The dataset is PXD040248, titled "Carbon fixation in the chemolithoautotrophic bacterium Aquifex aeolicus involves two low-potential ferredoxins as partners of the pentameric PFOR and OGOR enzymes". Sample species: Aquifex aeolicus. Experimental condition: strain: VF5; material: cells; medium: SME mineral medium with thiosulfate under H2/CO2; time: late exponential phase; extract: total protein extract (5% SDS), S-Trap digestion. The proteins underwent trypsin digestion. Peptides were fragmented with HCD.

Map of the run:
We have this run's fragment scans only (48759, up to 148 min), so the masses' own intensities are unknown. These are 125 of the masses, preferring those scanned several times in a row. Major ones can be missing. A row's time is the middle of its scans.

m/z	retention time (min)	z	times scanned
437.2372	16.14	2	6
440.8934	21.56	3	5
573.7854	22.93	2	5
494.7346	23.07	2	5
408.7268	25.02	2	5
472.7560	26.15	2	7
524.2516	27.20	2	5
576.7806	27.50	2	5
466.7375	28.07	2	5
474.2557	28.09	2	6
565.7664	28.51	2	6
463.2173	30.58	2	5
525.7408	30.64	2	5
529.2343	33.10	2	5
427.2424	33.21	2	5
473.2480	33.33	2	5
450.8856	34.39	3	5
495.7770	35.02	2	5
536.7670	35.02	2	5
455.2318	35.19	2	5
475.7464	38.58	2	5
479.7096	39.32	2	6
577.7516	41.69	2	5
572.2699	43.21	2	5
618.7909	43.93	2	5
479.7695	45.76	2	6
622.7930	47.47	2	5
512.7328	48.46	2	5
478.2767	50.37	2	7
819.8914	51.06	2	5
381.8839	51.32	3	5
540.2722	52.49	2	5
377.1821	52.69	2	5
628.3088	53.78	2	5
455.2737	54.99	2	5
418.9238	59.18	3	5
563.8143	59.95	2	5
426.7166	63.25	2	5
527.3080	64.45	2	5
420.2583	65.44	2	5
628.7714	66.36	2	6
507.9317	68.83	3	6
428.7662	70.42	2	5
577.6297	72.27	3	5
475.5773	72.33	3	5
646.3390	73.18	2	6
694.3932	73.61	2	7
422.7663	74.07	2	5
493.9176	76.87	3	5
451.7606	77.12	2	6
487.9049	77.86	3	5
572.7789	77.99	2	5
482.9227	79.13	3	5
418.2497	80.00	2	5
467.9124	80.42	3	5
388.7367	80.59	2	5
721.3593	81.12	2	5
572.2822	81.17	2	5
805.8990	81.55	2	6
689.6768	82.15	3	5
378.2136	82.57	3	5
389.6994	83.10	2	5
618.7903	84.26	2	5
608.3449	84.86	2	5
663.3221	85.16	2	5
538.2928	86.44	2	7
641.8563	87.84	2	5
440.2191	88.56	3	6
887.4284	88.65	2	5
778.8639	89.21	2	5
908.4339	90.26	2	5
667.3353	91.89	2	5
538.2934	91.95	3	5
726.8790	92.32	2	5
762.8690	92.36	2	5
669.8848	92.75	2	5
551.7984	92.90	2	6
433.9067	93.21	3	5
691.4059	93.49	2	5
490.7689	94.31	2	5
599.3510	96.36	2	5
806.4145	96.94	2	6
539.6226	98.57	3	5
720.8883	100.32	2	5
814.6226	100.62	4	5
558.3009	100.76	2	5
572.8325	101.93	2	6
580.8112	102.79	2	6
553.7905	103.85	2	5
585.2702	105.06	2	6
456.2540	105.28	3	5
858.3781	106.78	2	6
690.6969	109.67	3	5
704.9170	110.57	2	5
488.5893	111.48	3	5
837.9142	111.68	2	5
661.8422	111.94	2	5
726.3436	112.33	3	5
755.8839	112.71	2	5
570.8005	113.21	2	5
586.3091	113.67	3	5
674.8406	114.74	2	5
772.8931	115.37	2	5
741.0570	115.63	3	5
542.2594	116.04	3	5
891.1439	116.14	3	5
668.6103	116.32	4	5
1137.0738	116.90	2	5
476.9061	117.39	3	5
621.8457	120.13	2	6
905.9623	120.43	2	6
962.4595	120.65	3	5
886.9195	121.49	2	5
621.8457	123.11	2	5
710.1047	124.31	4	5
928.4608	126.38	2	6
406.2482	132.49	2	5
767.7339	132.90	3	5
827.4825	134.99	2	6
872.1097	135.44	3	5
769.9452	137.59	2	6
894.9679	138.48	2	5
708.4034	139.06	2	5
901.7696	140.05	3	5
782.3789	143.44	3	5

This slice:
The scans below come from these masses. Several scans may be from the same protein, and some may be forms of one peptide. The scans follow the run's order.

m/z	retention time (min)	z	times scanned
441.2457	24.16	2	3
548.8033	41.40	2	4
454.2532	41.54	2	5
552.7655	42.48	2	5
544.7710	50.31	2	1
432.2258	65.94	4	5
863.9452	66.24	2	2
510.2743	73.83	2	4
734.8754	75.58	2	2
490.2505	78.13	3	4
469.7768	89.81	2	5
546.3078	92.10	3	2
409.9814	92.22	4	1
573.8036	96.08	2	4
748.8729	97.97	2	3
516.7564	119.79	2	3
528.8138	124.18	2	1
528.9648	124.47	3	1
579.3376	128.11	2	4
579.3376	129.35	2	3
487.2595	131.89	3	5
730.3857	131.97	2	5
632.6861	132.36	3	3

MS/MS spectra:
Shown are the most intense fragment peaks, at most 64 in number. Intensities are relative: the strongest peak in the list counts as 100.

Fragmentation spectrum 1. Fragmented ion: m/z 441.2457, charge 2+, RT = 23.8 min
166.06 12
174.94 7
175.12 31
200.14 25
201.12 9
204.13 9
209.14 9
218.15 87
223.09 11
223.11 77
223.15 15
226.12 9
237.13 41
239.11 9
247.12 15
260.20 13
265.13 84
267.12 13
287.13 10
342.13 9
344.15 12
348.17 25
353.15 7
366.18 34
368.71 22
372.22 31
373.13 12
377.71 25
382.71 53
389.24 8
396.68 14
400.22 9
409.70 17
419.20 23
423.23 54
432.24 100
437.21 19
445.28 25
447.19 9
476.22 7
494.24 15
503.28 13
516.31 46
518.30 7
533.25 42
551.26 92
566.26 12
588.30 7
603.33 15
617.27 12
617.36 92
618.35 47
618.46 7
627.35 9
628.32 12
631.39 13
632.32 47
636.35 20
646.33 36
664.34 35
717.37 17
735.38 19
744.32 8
Proposed sequence: [Formyl]-VHTAGGIAK
P(correct): 90%
Fragment matches: 218.15 y(2), 445.28 y(5), 516.31 y(6), 617.36 y(7), 377.71 y(8)++, 265.13 b(2), 366.18 b(3), 437.21 b(4), 494.24 b(5), 551.26 b(6), 664.34 b(7), 735.38 b(8), 200.14 y(2)-H2O, 201.12 y(2)-NH3, 368.71 y(8)-H2O++, 247.12 b(2)-H2O, 348.17 b(3)-H2O, 419.20 b(4)-H2O, 476.22 b(5)-H2O, 533.25 b(6)-H2O, 646.33 b(7)-H2O, 717.37 b(8)-H2O, 237.13 a(2), 636.35 a(7), 432.24 precursor-H2O++, 239.11 internal HT, 287.13 internal TAGG

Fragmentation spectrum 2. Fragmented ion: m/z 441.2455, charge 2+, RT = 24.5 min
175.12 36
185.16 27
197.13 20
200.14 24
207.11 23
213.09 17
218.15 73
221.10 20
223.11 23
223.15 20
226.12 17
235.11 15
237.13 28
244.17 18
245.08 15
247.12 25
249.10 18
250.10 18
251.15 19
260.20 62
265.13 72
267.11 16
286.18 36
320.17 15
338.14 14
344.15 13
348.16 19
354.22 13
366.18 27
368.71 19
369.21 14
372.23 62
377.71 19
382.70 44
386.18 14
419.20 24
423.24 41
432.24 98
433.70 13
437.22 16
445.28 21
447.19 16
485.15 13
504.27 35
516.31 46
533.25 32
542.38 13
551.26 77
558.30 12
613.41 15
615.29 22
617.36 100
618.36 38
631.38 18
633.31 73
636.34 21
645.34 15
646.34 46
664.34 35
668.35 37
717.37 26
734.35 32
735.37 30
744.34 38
Same precursor as scan 1. Shared peaks include scan 1's b(6), b(7), b(8), y(2), y(5), y(6), y(7) and y(8)++.
Proposed sequence: [Formyl]-VHTAGGIAK
P(correct): 85%
Other possibilities: none of these, probability 15%
Fragment matches: 218.15 y(2), 445.28 y(5), 516.31 y(6), 617.36 y(7), 377.71 y(8)++, 265.13 b(2), 366.18 b(3), 437.22 b(4), 551.26 b(6), 664.34 b(7), 735.37 b(8), 200.14 y(2)-H2O, 368.71 y(8)-H2O++, 369.21 y(8)-NH3++, 247.12 b(2)-H2O, 348.16 b(3)-H2O, 419.20 b(4)-H2O, 533.25 b(6)-H2O, 646.34 b(7)-H2O, 717.37 b(8)-H2O, 237.13 a(2), 636.34 a(7), 432.24 precursor-H2O++

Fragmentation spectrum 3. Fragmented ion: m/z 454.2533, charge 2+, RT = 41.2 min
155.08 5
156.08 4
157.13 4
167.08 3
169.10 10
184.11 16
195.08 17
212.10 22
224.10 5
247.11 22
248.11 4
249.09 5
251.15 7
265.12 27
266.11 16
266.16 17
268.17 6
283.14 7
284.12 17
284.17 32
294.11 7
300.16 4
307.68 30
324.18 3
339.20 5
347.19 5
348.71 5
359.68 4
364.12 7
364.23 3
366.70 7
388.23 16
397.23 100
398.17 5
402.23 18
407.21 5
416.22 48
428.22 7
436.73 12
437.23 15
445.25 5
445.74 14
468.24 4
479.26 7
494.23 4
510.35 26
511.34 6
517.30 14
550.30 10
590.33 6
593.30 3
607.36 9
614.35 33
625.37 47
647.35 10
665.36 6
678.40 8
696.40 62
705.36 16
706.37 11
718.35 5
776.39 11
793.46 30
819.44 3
Proposed sequence: NPADLLHK
P(correct): 99%
Fragment matches: 284.17 y(2), 625.37 y(5), 696.40 y(6), 348.71 y(6)++, 793.46 y(7), 397.23 y(7)++, 212.10 b(2), 283.14 b(3), 398.17 b(4), 266.16 y(2)-H2O, 678.40 y(6)-H2O, 388.23 y(7)-H2O++, 195.08 b(2)-NH3, 266.11 b(3)-NH3, 494.23 b(5)-NH3, 184.11 a(2), 445.25 precursor-H2O++, 445.74 precursor-NH3++, 169.10 internal PA, 251.15 internal LH, 284.12 internal PAD, 300.16 internal ADL, 364.23 internal LLH, 479.26 internal DLLH, 647.35 internal PADLLH

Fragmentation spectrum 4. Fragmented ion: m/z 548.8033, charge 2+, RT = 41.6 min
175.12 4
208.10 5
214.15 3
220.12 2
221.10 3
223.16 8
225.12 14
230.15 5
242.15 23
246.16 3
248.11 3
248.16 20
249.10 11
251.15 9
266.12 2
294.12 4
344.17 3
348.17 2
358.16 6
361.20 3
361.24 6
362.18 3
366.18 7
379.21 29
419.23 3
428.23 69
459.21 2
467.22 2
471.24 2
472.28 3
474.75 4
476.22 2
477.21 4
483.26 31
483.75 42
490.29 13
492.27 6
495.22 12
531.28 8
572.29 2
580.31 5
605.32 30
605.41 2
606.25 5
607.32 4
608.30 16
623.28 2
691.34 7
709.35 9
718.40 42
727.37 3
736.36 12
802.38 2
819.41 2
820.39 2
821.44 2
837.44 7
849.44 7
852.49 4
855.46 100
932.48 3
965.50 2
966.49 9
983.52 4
Proposed sequence: IQHIDELTK
P(correct): 99%
Fragment matches: 248.16 y(2), 361.24 y(3), 490.29 y(4), 605.32 y(5), 718.40 y(6), 855.46 y(7), 428.23 y(7)++, 983.52 y(8), 492.27 y(8)++, 242.15 b(2), 379.21 b(3), 607.32 b(5), 736.36 b(6), 849.44 b(7), 230.15 y(2)-H2O, 472.28 y(4)-H2O, 837.44 y(7)-H2O, 419.23 y(7)-H2O++, 965.50 y(8)-H2O, 966.49 y(8)-NH3, 483.26 y(8)-H2O++, 483.75 y(8)-NH3++, 225.12 b(2)-NH3, 361.20 b(3)-H2O, 362.18 b(3)-NH3, 932.48 b(8)-H2O, 214.15 a(2), 223.16 internal HI-CO, 251.15 internal HI, 266.12 internal QH, 358.16 internal IDE, 366.18 internal HID, 459.21 internal DELT, 471.24 internal IDEL, 495.22 internal HIDE

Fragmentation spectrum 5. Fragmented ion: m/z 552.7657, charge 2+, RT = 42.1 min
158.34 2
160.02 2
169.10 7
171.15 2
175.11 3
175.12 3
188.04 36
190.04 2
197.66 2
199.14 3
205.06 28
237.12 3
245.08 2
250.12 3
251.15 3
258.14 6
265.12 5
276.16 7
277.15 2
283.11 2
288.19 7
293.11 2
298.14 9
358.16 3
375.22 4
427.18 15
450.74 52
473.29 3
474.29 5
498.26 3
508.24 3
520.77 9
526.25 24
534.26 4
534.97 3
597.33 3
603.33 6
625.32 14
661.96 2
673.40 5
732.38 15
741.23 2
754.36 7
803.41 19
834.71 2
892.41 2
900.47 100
Proposed sequence: GM[Oxidation]PAEEVVEK
P(correct): 99%
Fragment matches: 276.16 y(2), 375.22 y(3), 474.29 y(4), 603.33 y(5), 732.38 y(6), 803.41 y(7), 900.47 y(8), 450.74 y(8)++, 205.06 b(2), 258.14 y(2)-H2O, 520.77 precursor-CH4SO++, 169.10 internal PA, 171.15 internal VV-CO, 199.14 internal VV, 298.14 internal PAE, 358.16 internal EEV, 427.18 internal PAEE, 526.25 internal PAEEV, 625.32 internal PAEEVV

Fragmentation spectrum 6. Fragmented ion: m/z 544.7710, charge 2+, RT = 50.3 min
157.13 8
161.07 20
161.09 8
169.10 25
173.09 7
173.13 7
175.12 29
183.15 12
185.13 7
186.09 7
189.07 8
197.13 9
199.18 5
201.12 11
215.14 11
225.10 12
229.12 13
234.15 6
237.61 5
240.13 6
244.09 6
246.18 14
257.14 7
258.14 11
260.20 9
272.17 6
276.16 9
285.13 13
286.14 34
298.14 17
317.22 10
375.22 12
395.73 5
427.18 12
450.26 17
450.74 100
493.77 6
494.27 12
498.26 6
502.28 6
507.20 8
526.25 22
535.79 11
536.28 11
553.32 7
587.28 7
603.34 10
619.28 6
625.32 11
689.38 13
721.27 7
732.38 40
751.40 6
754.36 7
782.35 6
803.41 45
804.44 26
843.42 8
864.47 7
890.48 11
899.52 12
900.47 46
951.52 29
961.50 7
Relative to scan 5, the neutral mass is about 15.99 Da lighter. The peaks in common include that scan's y(2), y(3), y(5), y(6), y(7), y(8) and y(8)++. Moved by the same mass: scan 5's b(2) to 189.07.
Proposed sequence: GMPAEEVVEK
P(correct): 90%
Fragment matches: 276.16 y(2), 375.22 y(3), 603.34 y(5), 732.38 y(6), 803.41 y(7), 900.47 y(8), 450.74 y(8)++, 189.07 b(2), 258.14 y(2)-H2O, 161.07 a(2), 298.14 internal PAE, 427.18 internal PAEE, 526.25 internal PAEEV

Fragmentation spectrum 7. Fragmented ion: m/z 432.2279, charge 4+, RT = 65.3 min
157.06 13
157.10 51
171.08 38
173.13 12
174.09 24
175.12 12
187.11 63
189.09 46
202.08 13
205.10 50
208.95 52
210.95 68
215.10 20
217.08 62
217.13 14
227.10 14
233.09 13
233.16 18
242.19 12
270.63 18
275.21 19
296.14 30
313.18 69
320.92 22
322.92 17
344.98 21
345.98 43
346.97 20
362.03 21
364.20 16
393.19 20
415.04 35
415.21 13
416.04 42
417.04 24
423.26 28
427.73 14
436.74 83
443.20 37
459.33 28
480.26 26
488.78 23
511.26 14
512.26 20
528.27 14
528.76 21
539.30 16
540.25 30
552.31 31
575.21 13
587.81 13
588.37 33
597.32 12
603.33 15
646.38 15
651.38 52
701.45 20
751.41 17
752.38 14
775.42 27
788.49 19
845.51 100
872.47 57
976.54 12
Proposed sequence: GTHFPINSPEELKEK
P(correct): 90%
Fragment matches: 646.38 y(5), 775.42 y(6), 872.47 y(7), 436.74 y(7)++, 480.26 y(8)++, 296.14 b(3), 443.20 b(4), 540.25 b(5), 270.63 b(5)++, 427.73 y(7)-H2O++, 528.27 y(9)-H2O++, 528.76 y(9)-NH3++, 415.21 a(4), 512.26 a(5), 597.32 internal PEELK
Further peaks fit a co-eluting peptide: TDTMGSLEALKK/3 at m/z 431.90, with 217.08 b(2), 275.21 y(2), 459.33 y(4), 588.37 y(5), 701.45 y(6), 788.49 y(7), 845.51 y(8)

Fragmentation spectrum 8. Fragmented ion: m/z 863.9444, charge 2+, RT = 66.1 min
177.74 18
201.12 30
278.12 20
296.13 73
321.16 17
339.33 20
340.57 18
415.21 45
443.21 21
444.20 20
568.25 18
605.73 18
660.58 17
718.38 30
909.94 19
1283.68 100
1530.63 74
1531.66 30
Proposed sequence: GTHFPINSPEELKEK picked at isotope +1
P(correct): 60%
Other possibilities: none of these, probability 40%
Fragment matches: 1283.68 y(11), 296.13 b(3), 443.21 b(4), 278.12 b(3)-H2O, 415.21 a(4)

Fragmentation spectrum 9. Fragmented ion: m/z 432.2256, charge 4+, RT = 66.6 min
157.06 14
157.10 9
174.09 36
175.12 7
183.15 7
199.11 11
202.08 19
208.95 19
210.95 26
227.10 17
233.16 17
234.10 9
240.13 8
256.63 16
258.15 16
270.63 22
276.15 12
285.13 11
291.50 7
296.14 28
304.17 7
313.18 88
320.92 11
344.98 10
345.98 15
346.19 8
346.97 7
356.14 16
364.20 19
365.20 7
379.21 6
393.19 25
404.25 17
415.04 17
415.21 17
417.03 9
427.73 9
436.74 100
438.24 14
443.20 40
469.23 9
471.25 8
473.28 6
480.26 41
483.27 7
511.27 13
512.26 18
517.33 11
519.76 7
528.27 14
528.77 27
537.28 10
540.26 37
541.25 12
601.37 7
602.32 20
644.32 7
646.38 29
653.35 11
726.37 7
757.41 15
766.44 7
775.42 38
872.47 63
The same precursor as scan 7. Recurring here: that scan's b(4), b(5), b(5)++, y(5), y(6), y(7), y(7)++ and y(8)++.
Proposed sequence: GTHFPINSPEELKEK
P(correct): 99%
Fragment matches: 276.15 y(2), 404.25 y(3), 517.33 y(4), 646.38 y(5), 775.42 y(6), 872.47 y(7), 436.74 y(7)++, 291.50 y(7)+++, 480.26 y(8)++, 537.28 y(9)++, 296.14 b(3), 443.20 b(4), 540.26 b(5), 270.63 b(5)++, 653.35 b(6), 258.15 y(2)-H2O, 757.41 y(6)-H2O, 379.21 y(6)-H2O++, 427.73 y(7)-H2O++, 471.25 y(8)-H2O++, 528.27 y(9)-H2O++, 528.77 y(9)-NH3++, 415.21 a(4), 512.26 a(5), 174.09 internal NS-CO, 199.11 internal PE-CO, 202.08 internal NS, 227.10 internal PE, 285.13 internal HF, 356.14 internal PEE, 469.23 internal PEEL, 726.37 internal PEELKE

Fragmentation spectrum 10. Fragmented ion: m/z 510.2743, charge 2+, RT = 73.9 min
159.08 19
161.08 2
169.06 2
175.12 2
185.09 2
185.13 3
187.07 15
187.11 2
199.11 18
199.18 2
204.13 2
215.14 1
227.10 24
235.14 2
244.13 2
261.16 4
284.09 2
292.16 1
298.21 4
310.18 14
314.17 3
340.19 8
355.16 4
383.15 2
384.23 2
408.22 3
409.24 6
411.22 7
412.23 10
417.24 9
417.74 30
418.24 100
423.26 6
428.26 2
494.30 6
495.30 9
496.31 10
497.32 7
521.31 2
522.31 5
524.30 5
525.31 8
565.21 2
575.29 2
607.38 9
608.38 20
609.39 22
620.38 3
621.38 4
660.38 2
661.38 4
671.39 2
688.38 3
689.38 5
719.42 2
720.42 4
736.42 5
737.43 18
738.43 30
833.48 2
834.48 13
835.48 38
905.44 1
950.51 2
Proposed sequence: ADPELALYK
P(correct): 99%
Fragment matches: 310.18 y(2), 423.26 y(3), 494.30 y(4), 607.38 y(5), 736.42 y(6), 833.48 y(7), 417.24 y(7)++, 187.07 b(2), 292.16 y(2)-H2O, 169.06 b(2)-H2O, 159.08 a(2)

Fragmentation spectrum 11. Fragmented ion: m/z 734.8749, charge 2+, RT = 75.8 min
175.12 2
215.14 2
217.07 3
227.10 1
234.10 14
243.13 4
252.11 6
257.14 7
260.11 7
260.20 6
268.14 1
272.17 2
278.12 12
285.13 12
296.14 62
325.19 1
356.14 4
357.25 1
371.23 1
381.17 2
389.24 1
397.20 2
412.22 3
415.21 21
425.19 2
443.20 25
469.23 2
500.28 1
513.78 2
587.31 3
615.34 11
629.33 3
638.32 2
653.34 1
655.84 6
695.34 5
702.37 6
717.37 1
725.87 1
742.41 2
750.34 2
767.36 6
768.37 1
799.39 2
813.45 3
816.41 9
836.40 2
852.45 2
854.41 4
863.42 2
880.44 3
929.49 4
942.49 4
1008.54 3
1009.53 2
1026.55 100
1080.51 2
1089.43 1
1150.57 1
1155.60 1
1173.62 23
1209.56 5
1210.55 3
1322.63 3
Compared with scan 9, the neutral mass is about 257.14 Da lighter. The peaks in common include scan 9's b(3), b(4) and b(6). Shifted by that mass: scan 9's y(4) to 260.20 (y(2) here), y(5) to 389.24 (y(3) here), y(7) to 615.34 (y(5) here).
Proposed sequence: GTHFPINSPEELK
P(correct): 99%
Fragment matches: 260.20 y(2), 389.24 y(3), 615.34 y(5), 702.37 y(6), 816.41 y(7), 929.49 y(8), 1026.55 y(9), 513.78 y(9)++, 1173.62 y(10), 587.31 y(10)++, 655.84 y(11)++, 296.14 b(3), 443.20 b(4), 653.34 b(6), 854.41 b(8), 1080.51 b(10), 1209.56 b(11), 1322.63 b(12), 371.23 y(3)-H2O, 799.39 y(7)-NH3, 1008.54 y(9)-H2O, 1009.53 y(9)-NH3, 1155.60 y(10)-H2O, 278.12 b(3)-H2O, 425.19 b(4)-H2O, 836.40 b(8)-H2O, 268.14 a(3), 415.21 a(4), 725.87 precursor-H2O++, 215.14 internal EL-CO, 227.10 internal PE, 243.13 internal EL, 257.14 internal HF-CO, 285.13 internal HF, 325.19 internal PIN, 356.14 internal PEE, 412.22 internal PINS, 469.23 internal PEEL, 638.32 internal PINSPE

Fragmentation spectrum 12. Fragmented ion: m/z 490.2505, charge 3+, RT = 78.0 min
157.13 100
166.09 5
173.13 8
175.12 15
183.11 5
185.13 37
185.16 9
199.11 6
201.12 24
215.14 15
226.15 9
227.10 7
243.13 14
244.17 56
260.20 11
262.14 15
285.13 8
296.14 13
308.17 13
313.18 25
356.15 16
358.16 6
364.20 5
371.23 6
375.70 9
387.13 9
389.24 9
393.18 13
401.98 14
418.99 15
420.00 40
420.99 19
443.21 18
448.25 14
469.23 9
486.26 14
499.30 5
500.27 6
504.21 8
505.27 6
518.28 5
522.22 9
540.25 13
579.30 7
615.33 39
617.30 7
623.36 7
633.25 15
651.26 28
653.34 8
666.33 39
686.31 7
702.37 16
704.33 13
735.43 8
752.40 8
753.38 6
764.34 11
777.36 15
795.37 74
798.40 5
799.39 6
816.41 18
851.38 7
The same neutral mass as scan 11, in a different charge state, but 2 min later. Recurring here: that scan's b(3), b(4), b(6), y(2), y(3), y(5), y(6) and y(7).
Proposed sequence: GTHFPINSPEELK
P(correct): 99%
Fragment matches: 260.20 y(2), 389.24 y(3), 518.28 y(4), 615.33 y(5), 308.17 y(5)++, 702.37 y(6), 816.41 y(7), 296.14 b(3), 443.21 b(4), 540.25 b(5), 653.34 b(6), 371.23 y(3)-H2O, 500.27 y(4)-H2O, 798.40 y(7)-H2O, 799.39 y(7)-NH3

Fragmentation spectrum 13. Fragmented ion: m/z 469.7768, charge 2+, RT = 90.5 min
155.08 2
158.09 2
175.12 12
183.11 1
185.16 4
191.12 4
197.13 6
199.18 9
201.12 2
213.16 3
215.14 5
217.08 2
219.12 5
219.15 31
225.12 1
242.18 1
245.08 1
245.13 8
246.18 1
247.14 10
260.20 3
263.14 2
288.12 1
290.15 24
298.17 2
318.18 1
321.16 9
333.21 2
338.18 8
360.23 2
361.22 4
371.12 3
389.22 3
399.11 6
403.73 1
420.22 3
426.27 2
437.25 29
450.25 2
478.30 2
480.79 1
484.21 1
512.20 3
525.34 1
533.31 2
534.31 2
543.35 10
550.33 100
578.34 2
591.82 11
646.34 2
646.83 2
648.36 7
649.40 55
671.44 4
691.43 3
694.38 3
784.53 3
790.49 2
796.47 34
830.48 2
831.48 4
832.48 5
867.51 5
Proposed sequence: AAFVIVYR
P(correct): 99%
Fragment matches: 175.12 y(1), 338.18 y(2), 437.25 y(3), 550.33 y(4), 649.40 y(5), 796.47 y(6), 867.51 y(7), 290.15 b(3), 389.22 b(4), 158.09 y(1)-NH3, 321.16 y(2)-NH3, 420.22 y(3)-NH3, 533.31 y(4)-NH3, 361.22 a(4), 185.16 internal VI-CO, 213.16 internal VI, 219.15 internal FV-CO, 247.14 internal FV, 263.14 internal VY, 318.18 internal AFV, 360.23 internal FVI

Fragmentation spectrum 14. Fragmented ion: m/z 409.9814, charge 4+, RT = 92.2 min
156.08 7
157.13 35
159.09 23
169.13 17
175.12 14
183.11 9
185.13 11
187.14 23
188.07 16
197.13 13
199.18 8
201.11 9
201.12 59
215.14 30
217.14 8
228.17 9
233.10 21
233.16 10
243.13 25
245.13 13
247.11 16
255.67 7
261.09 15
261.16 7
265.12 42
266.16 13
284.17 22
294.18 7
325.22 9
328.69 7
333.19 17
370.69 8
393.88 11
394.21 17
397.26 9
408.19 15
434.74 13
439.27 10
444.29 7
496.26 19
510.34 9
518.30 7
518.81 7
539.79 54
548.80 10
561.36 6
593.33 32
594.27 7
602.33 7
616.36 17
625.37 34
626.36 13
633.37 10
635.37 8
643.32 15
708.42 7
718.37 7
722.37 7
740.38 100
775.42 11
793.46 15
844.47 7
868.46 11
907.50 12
Against scan 3, this peptide measures about 729.40 Da heavier. Shared peaks include that scan's y(2), y(5) and y(7).
Proposed sequence: IEYPVKNPADLLHK
P(correct): 99%
Fragment matches: 284.17 y(2), 397.26 y(3), 510.34 y(4), 255.67 y(4)++, 625.37 y(5), 793.46 y(7), 907.50 y(8), 518.30 y(9)++, 616.36 y(11)++, 243.13 b(2), 266.16 y(2)-H2O, 215.14 a(2)

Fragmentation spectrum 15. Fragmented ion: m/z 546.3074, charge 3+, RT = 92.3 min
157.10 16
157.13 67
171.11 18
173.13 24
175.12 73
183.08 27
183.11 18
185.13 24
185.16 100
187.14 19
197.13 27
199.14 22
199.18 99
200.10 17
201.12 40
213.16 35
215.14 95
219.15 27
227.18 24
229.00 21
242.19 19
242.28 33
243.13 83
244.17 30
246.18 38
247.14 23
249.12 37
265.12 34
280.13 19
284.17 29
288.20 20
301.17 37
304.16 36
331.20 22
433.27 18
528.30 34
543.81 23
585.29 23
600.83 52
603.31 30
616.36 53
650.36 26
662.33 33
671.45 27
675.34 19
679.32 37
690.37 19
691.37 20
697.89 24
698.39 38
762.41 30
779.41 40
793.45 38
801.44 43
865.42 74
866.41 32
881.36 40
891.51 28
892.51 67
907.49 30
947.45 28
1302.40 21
The same neutral mass as scan 14, at another charge and at about the same time. Shared peaks include scan 14's b(2), y(2), y(7), y(8) and y(11)++.
Proposed sequence: IEYPVKNPADLLHK
P(correct): 90%
Fragment matches: 284.17 y(2), 793.45 y(7), 907.49 y(8), 616.36 y(11)++, 697.89 y(12)++, 762.41 y(13)++, 243.13 b(2), 215.14 a(2), 698.39 y(12)++ isotope

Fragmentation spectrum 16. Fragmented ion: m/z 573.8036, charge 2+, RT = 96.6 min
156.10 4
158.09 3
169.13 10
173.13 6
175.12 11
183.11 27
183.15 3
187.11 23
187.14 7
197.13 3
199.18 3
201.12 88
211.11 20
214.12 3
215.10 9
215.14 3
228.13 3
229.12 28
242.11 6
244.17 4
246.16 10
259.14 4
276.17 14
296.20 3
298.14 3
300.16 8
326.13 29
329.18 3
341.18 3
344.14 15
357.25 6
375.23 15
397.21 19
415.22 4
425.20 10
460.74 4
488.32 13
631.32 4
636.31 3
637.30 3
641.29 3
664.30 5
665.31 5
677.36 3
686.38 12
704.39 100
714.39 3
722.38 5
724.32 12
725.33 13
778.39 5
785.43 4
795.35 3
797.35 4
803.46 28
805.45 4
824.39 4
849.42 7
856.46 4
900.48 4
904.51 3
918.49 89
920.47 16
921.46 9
Proposed sequence: EVDVESLVTR
P(correct): 99%
Fragment matches: 175.12 y(1), 276.17 y(2), 375.23 y(3), 488.32 y(4), 704.39 y(6), 803.46 y(7), 918.49 y(8), 229.12 b(2), 344.14 b(3), 158.09 y(1)-NH3, 259.14 y(2)-NH3, 686.38 y(6)-H2O, 900.48 y(8)-H2O, 211.11 b(2)-H2O, 326.13 b(3)-H2O, 425.20 b(4)-H2O, 201.12 a(2), 187.11 internal VD-CO, 215.10 internal VD

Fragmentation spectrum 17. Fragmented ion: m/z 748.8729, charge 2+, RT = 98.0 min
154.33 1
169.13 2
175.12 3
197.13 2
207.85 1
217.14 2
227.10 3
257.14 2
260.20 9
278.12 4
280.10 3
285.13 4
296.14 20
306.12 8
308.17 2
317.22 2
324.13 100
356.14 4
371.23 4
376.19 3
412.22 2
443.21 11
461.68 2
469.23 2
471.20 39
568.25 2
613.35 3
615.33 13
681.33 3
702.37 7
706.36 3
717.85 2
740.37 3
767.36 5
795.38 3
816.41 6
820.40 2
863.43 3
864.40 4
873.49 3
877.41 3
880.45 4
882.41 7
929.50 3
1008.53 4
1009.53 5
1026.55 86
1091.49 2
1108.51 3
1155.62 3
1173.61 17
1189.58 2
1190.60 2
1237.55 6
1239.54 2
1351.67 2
Relative to scan 11, this peptide measures about 28.00 Da heavier. Recurring here: that scan's y(2), y(5), y(6), y(7), y(8), y(9) and y(10). Shifted by that mass: scan 11's b(3) to 324.13, b(4) to 471.20, b(6) to 681.33, b(8) to 882.41, b(10) to 1108.51.
Proposed sequence: [Formyl]-GTHFPINSPEELK
P(correct): 85%
Other possibilities: none of these, probability 15%
Fragment matches: 260.20 y(2), 615.33 y(5), 702.37 y(6), 816.41 y(7), 929.50 y(8), 1026.55 y(9), 1173.61 y(10), 706.36 y(12)++, 324.13 b(3), 471.20 b(4), 568.25 b(5), 681.33 b(6), 795.38 b(7), 882.41 b(8), 1108.51 b(10), 1237.55 b(11), 371.23 y(3)-H2O, 1008.53 y(9)-H2O, 1009.53 y(9)-NH3, 1155.62 y(10)-H2O, 306.12 b(3)-H2O, 864.40 b(8)-H2O, 1091.49 b(10)-NH3, 296.14 a(3), 443.21 a(4), 740.37 precursor-NH3++, 227.10 internal PE, 257.14 internal HF-CO, 285.13 internal HF, 356.14 internal PEE, 412.22 internal PINS, 469.23 internal PEEL

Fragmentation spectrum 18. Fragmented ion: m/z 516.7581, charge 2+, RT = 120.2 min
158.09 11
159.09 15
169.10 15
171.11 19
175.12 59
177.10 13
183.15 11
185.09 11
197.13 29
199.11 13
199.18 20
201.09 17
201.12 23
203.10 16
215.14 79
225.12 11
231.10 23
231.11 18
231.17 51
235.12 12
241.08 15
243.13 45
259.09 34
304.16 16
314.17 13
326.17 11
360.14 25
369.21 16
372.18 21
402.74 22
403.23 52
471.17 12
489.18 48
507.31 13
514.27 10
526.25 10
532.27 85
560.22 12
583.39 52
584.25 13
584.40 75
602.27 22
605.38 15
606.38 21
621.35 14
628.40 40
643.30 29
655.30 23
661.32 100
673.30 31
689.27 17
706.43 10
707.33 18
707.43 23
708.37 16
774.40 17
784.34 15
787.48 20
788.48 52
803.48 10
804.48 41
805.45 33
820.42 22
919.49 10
Proposed sequence: TEEEIAELV
P(correct): 99%
Fragment matches: 231.17 y(2), 231.10 b(2), 360.14 b(3), 489.18 b(4), 602.27 b(5), 673.30 b(6), 471.17 b(4)-H2O, 584.25 b(5)-H2O, 655.30 b(6)-H2O, 784.34 b(7)-H2O, 203.10 a(2)

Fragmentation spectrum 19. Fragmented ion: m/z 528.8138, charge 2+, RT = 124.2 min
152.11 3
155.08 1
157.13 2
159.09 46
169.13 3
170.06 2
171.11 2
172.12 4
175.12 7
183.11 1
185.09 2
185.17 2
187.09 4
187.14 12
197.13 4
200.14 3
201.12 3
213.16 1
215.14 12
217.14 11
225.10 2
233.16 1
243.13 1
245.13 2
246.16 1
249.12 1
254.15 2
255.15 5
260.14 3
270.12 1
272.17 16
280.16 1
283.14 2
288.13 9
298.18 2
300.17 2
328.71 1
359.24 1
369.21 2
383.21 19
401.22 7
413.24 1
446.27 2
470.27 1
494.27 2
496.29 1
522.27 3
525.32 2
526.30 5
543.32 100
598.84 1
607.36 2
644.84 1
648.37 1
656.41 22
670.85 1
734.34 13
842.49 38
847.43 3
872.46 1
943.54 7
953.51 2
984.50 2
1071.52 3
Proposed sequence: LTWLPSLAR
P(correct): 99%
Fragment matches: 175.12 y(1), 246.16 y(2), 359.24 y(3), 446.27 y(4), 543.32 y(5), 656.41 y(6), 328.71 y(6)++, 842.49 y(7), 943.54 y(8), 215.14 b(2), 401.22 b(3), 525.32 y(5)-H2O, 526.30 y(5)-NH3, 413.24 y(7)-NH3++, 197.13 b(2)-H2O, 383.21 b(3)-H2O, 496.29 b(4)-H2O, 187.14 a(2), 183.11 internal SL-H2O, 185.09 internal PS, 201.12 internal SL, 260.14 internal TW-CO, 270.12 internal TW-H2O, 272.17 internal WL-CO, 280.16 internal LPS-H2O, 288.13 internal TW, 298.18 internal LPS, 300.17 internal WL, 369.21 internal PSLA, 159.09 Imm-W

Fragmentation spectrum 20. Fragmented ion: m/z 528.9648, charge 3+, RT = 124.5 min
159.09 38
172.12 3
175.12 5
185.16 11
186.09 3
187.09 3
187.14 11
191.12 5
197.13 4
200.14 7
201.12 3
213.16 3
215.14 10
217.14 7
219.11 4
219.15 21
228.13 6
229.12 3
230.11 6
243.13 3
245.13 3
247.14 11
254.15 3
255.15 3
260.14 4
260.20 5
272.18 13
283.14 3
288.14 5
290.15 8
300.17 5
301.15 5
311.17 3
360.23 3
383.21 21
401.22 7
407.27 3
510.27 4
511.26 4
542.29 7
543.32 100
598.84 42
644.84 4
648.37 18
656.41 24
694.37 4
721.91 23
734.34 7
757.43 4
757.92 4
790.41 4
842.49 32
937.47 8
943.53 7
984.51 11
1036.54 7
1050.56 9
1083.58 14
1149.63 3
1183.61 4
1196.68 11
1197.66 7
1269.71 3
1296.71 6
Against scan 13, this peptide measures about 646.33 Da heavier. Recurring here: that scan's b(3). Shifted by that mass: that scan's y(2) to 984.51 (y(7) here), y(3) to 1083.58 (y(8) here), y(4) to 1196.68 (y(9) here).
Proposed sequence: AAFVIVYREEFLK
P(correct): 99%
Fragment matches: 260.20 y(2), 407.27 y(3), 984.51 y(7), 1083.58 y(8), 542.29 y(8)++, 1196.68 y(9), 598.84 y(9)++, 648.37 y(10)++, 721.91 y(11)++, 757.43 y(12)++, 290.15 b(3), 360.23 internal FVI, 757.92 y(12)++ isotope

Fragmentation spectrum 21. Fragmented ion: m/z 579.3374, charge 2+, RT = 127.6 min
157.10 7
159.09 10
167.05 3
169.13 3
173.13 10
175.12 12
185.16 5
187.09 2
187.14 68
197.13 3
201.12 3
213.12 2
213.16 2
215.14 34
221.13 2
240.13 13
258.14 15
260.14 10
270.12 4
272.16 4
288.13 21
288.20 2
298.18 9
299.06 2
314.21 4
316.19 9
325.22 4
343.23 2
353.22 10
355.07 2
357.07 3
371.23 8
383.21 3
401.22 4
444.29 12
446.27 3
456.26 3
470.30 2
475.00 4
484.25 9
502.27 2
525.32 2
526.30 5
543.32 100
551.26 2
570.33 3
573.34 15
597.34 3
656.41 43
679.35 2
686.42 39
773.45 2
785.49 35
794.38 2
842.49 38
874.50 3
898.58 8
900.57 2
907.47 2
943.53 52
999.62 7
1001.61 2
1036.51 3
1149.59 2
Relative to scan 19, the neutral mass is about 101.05 Da heavier. Recurring here: that scan's y(1), y(4), y(5), y(6), y(7) and y(8). Shifted by that mass: scan 19's b(2) to 316.19 (b(3) here), b(3) to 502.27 (b(4) here).
Proposed sequence: TLTWLPSLAR
P(correct): 99%
Fragment matches: 175.12 y(1), 446.27 y(4), 543.32 y(5), 272.16 y(5)++, 656.41 y(6), 842.49 y(7), 943.53 y(8), 215.14 b(2), 316.19 b(3), 502.27 b(4), 525.32 y(5)-H2O, 526.30 y(5)-NH3, 197.13 b(2)-H2O, 298.18 b(3)-H2O, 484.25 b(4)-H2O, 597.34 b(5)-H2O, 187.14 a(2), 570.33 precursor-H2O++, 173.13 internal SL-CO, 201.12 internal SL, 260.14 internal TW-CO, 270.12 internal TW-H2O, 288.13 internal TW, 383.21 internal LTW-H2O, 401.22 internal LTW, 159.09 Imm-W
Further peaks fit a co-eluting peptide: GVTLVIEGVLR/2 at m/z 578.36, with 157.10 b(2), 258.14 b(3), 288.20 y(2), 371.23 b(4), 444.29 y(4), 470.30 b(5), 573.34 y(5), 686.42 y(6), 785.49 y(7), 898.58 y(8), 999.62 y(9)

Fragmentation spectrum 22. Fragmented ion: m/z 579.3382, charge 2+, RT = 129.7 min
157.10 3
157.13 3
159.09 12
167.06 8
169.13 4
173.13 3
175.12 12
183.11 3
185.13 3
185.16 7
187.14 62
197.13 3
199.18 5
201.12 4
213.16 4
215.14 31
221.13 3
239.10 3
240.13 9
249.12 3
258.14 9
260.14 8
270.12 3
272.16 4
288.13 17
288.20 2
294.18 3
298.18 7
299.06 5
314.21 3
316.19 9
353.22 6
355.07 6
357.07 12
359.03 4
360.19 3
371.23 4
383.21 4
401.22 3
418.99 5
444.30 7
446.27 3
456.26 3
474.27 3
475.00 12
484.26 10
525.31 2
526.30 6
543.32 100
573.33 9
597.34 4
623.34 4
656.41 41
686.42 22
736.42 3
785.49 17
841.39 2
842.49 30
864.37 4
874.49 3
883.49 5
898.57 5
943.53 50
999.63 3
The same precursor as scan 21, but 2 min later. Recurring here: that scan's b(3), y(1), y(4), y(5), y(5)++, y(6), y(7) and y(8).
Proposed sequence: TLTWLPSLAR
P(correct): 99%
Fragment matches: 175.12 y(1), 446.27 y(4), 543.32 y(5), 272.16 y(5)++, 656.41 y(6), 842.49 y(7), 943.53 y(8), 215.14 b(2), 316.19 b(3), 525.31 y(5)-H2O, 526.30 y(5)-NH3, 197.13 b(2)-H2O, 298.18 b(3)-H2O, 484.26 b(4)-H2O, 597.34 b(5)-H2O, 187.14 a(2), 157.13 internal LA-CO, 173.13 internal SL-CO, 183.11 internal SL-H2O, 185.13 internal LA, 201.12 internal SL, 260.14 internal TW-CO, 270.12 internal TW-H2O, 288.13 internal TW, 383.21 internal LTW-H2O, 401.22 internal LTW, 159.09 Imm-W

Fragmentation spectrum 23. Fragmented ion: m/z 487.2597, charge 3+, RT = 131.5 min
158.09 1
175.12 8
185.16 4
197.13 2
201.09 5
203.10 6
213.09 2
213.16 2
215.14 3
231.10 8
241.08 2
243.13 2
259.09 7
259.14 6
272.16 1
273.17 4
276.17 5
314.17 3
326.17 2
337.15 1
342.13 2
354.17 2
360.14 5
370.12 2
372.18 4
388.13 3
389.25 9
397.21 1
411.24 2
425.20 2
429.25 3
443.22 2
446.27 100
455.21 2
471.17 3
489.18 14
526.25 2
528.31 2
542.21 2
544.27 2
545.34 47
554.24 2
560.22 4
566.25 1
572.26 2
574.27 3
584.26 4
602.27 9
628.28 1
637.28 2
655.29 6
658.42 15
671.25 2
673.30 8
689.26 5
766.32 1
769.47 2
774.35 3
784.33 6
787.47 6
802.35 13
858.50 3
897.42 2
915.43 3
Against scan 18, this peptide measures about 427.26 Da heavier. Recurring here: scan 18's b(2), b(3), b(4), b(5) and b(6). Moved by the same mass: scan 18's y(2) to 658.42 (y(6) here).
Proposed sequence: TEEEIAELVGLTR
P(correct): 99%
Fragment matches: 175.12 y(1), 276.17 y(2), 389.25 y(3), 446.27 y(4), 545.34 y(5), 273.17 y(5)++, 658.42 y(6), 787.47 y(7), 858.50 y(8), 231.10 b(2), 360.14 b(3), 489.18 b(4), 602.27 b(5), 673.30 b(6), 802.35 b(7), 915.43 b(8), 158.09 y(1)-NH3, 259.14 y(2)-NH3, 429.25 y(4)-NH3, 528.31 y(5)-NH3, 213.09 b(2)-H2O, 342.13 b(3)-H2O, 471.17 b(4)-H2O, 584.26 b(5)-H2O, 655.29 b(6)-H2O, 784.33 b(7)-H2O, 897.42 b(8)-H2O, 203.10 a(2), 574.27 a(5), 774.35 a(7), 185.16 internal LV-CO, 197.13 internal LT-H2O, 201.09 internal AE, 213.16 internal LV, 215.14 internal LT, 241.08 internal EE-H2O, 243.13 internal EI, 259.09 internal EE, 272.16 internal GLT, 314.17 internal EIA, 354.17 internal EEI-H2O, 370.12 internal EEE-H2O, 372.18 internal EEI, 388.13 internal EEE, 443.22 internal EEIA

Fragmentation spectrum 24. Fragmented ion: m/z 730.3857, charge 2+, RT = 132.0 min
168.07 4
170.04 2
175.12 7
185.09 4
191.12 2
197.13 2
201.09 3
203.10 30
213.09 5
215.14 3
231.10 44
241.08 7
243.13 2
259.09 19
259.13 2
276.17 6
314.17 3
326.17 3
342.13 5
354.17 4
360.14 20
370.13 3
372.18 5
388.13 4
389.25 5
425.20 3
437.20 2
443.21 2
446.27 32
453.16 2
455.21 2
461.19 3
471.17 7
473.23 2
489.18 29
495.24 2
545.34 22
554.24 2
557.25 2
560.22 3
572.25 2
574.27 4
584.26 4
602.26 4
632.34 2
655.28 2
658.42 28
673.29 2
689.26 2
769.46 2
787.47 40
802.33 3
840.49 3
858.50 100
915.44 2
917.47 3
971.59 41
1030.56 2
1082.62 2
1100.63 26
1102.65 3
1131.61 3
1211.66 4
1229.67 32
Same neutral mass as scan 23, at another charge and at about the same time. Recurring here: scan 23's y(1), y(2), y(3), y(4), y(5), y(6), y(7) and y(8).
Proposed sequence: TEEEIAELVGLTR
P(correct): 99%
Fragment matches: 175.12 y(1), 276.17 y(2), 389.25 y(3), 446.27 y(4), 545.34 y(5), 658.42 y(6), 787.47 y(7), 858.50 y(8), 971.59 y(9), 1100.63 y(10), 1229.67 y(11), 231.10 b(2), 360.14 b(3), 489.18 b(4), 602.26 b(5), 915.44 b(8), 840.49 y(8)-H2O, 1082.62 y(10)-H2O, 1211.66 y(11)-H2O, 213.09 b(2)-H2O, 342.13 b(3)-H2O, 471.17 b(4)-H2O, 584.26 b(5)-H2O, 203.10 a(2), 461.19 a(4), 574.27 a(5), 197.13 internal LT-H2O, 201.09 internal AE, 215.14 internal LT, 241.08 internal EE-H2O, 243.13 internal EI, 259.09 internal EE, 314.17 internal EIA, 354.17 internal EEI-H2O, 370.13 internal EEE-H2O, 372.18 internal EEI, 388.13 internal EEE, 443.21 internal EEIA

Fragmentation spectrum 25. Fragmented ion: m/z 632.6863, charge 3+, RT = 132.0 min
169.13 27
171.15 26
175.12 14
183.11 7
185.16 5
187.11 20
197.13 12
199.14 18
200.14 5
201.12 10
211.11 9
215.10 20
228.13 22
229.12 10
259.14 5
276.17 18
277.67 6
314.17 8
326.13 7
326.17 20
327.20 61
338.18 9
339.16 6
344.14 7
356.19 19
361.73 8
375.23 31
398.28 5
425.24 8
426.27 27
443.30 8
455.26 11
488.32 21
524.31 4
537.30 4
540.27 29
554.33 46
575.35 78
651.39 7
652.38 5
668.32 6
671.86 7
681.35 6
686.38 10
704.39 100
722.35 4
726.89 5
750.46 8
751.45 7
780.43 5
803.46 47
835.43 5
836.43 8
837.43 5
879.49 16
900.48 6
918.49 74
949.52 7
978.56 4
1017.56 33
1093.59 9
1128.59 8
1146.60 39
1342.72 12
Compared with scan 16, this peptide measures about 749.44 Da heavier. The peaks in common include scan 16's y(1), y(2), y(3), y(4), y(6), y(7) and y(8). Shifted by that mass: scan 16's b(2) to 978.56 (b(9) here), b(3) to 1093.59 (b(10) here).
Proposed sequence: VVQVQPVEVDVESLVTR
P(correct): 99%
Fragment matches: 175.12 y(1), 276.17 y(2), 375.23 y(3), 488.32 y(4), 575.35 y(5), 704.39 y(6), 803.46 y(7), 918.49 y(8), 1017.56 y(9), 1146.60 y(10), 1342.72 y(12), 671.86 y(12)++, 199.14 b(2), 327.20 b(3), 426.27 b(4), 554.33 b(5), 750.46 b(7), 879.49 b(8), 978.56 b(9), 1093.59 b(10), 259.14 y(2)-NH3, 686.38 y(6)-H2O, 900.48 y(8)-H2O, 1128.59 y(10)-H2O, 726.89 y(13)-H2O++, 537.30 b(5)-NH3, 171.15 a(2), 398.28 a(4), 169.13 internal PV-CO, 183.11 internal SL-H2O, 187.11 internal VD-CO, 197.13 internal PV, 200.14 internal VQ-CO, 201.12 internal SL, 211.11 internal VE-H2O, 215.10 internal VD, 228.13 internal VQ, 229.12 internal VE, 314.17 internal VDV, 326.13 internal EVD-H2O, 326.17 internal PVE, 344.14 internal EVD, 356.19 internal QVQ, 425.24 internal PVEV, 455.26 internal VQVQ, 540.27 internal PVEVD

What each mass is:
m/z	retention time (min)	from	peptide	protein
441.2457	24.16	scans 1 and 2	[Formyl]-VHTAGGIAK	Bacterio-opsin activator (O67839)
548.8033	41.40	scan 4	IQHIDELTK	Bacterio-opsin activator (O67839)
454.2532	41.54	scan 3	NPADLLHK	Bacterio-opsin activator (O67839)
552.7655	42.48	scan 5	GM[Oxidation]PAEEVVEK	Bacterio-opsin activator (O67839)
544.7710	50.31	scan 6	GMPAEEVVEK	Bacterio-opsin activator (O67839)
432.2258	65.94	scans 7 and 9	GTHFPINSPEELKEK	Bacterio-opsin activator (O67839)
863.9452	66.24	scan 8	GTHFPINSPEELKEK picked at isotope +1 (uncertain)	Bacterio-opsin activator (O67839), if the peptide is right
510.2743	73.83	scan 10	ADPELALYK	Bacterio-opsin activator (O67839)
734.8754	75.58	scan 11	GTHFPINSPEELK	Bacterio-opsin activator (O67839)
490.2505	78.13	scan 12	GTHFPINSPEELK	Bacterio-opsin activator (O67839)
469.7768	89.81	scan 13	AAFVIVYR	Bacterio-opsin activator (O67839)
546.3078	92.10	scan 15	IEYPVKNPADLLHK	Bacterio-opsin activator (O67839)
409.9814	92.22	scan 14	IEYPVKNPADLLHK	Bacterio-opsin activator (O67839)
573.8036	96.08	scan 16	EVDVESLVTR	Bacterio-opsin activator (O67839)
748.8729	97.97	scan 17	[Formyl]-GTHFPINSPEELK	Bacterio-opsin activator (O67839)
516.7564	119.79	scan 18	TEEEIAELV	Bacterio-opsin activator (O67839)
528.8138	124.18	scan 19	LTWLPSLAR	Bacterio-opsin activator (O67839)
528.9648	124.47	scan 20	AAFVIVYREEFLK	Bacterio-opsin activator (O67839)
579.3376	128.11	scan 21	TLTWLPSLAR	Bacterio-opsin activator (O67839)
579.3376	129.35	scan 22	TLTWLPSLAR	Bacterio-opsin activator (O67839)
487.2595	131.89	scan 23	TEEEIAELVGLTR	Bacterio-opsin activator (O67839)
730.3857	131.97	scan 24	TEEEIAELVGLTR	Bacterio-opsin activator (O67839)
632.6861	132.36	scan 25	VVQVQPVEVDVESLVTR	Bacterio-opsin activator (O67839)

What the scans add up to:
- Scans 1, 2, 3, 4, 5, 6, 7, 9, 10, 11, 12, 13, 14, 15, 16, 17, 18, 19, 20, 21, 22, 23, 24 and 25: 16 peptides of Bacterio-opsin activator (aq_2056, O67839). These scans cover residues 2-18, 38-73, 82-99, 107-115, 155-169 and 177-200 of its 211 residues. Scan 8 may belong here too.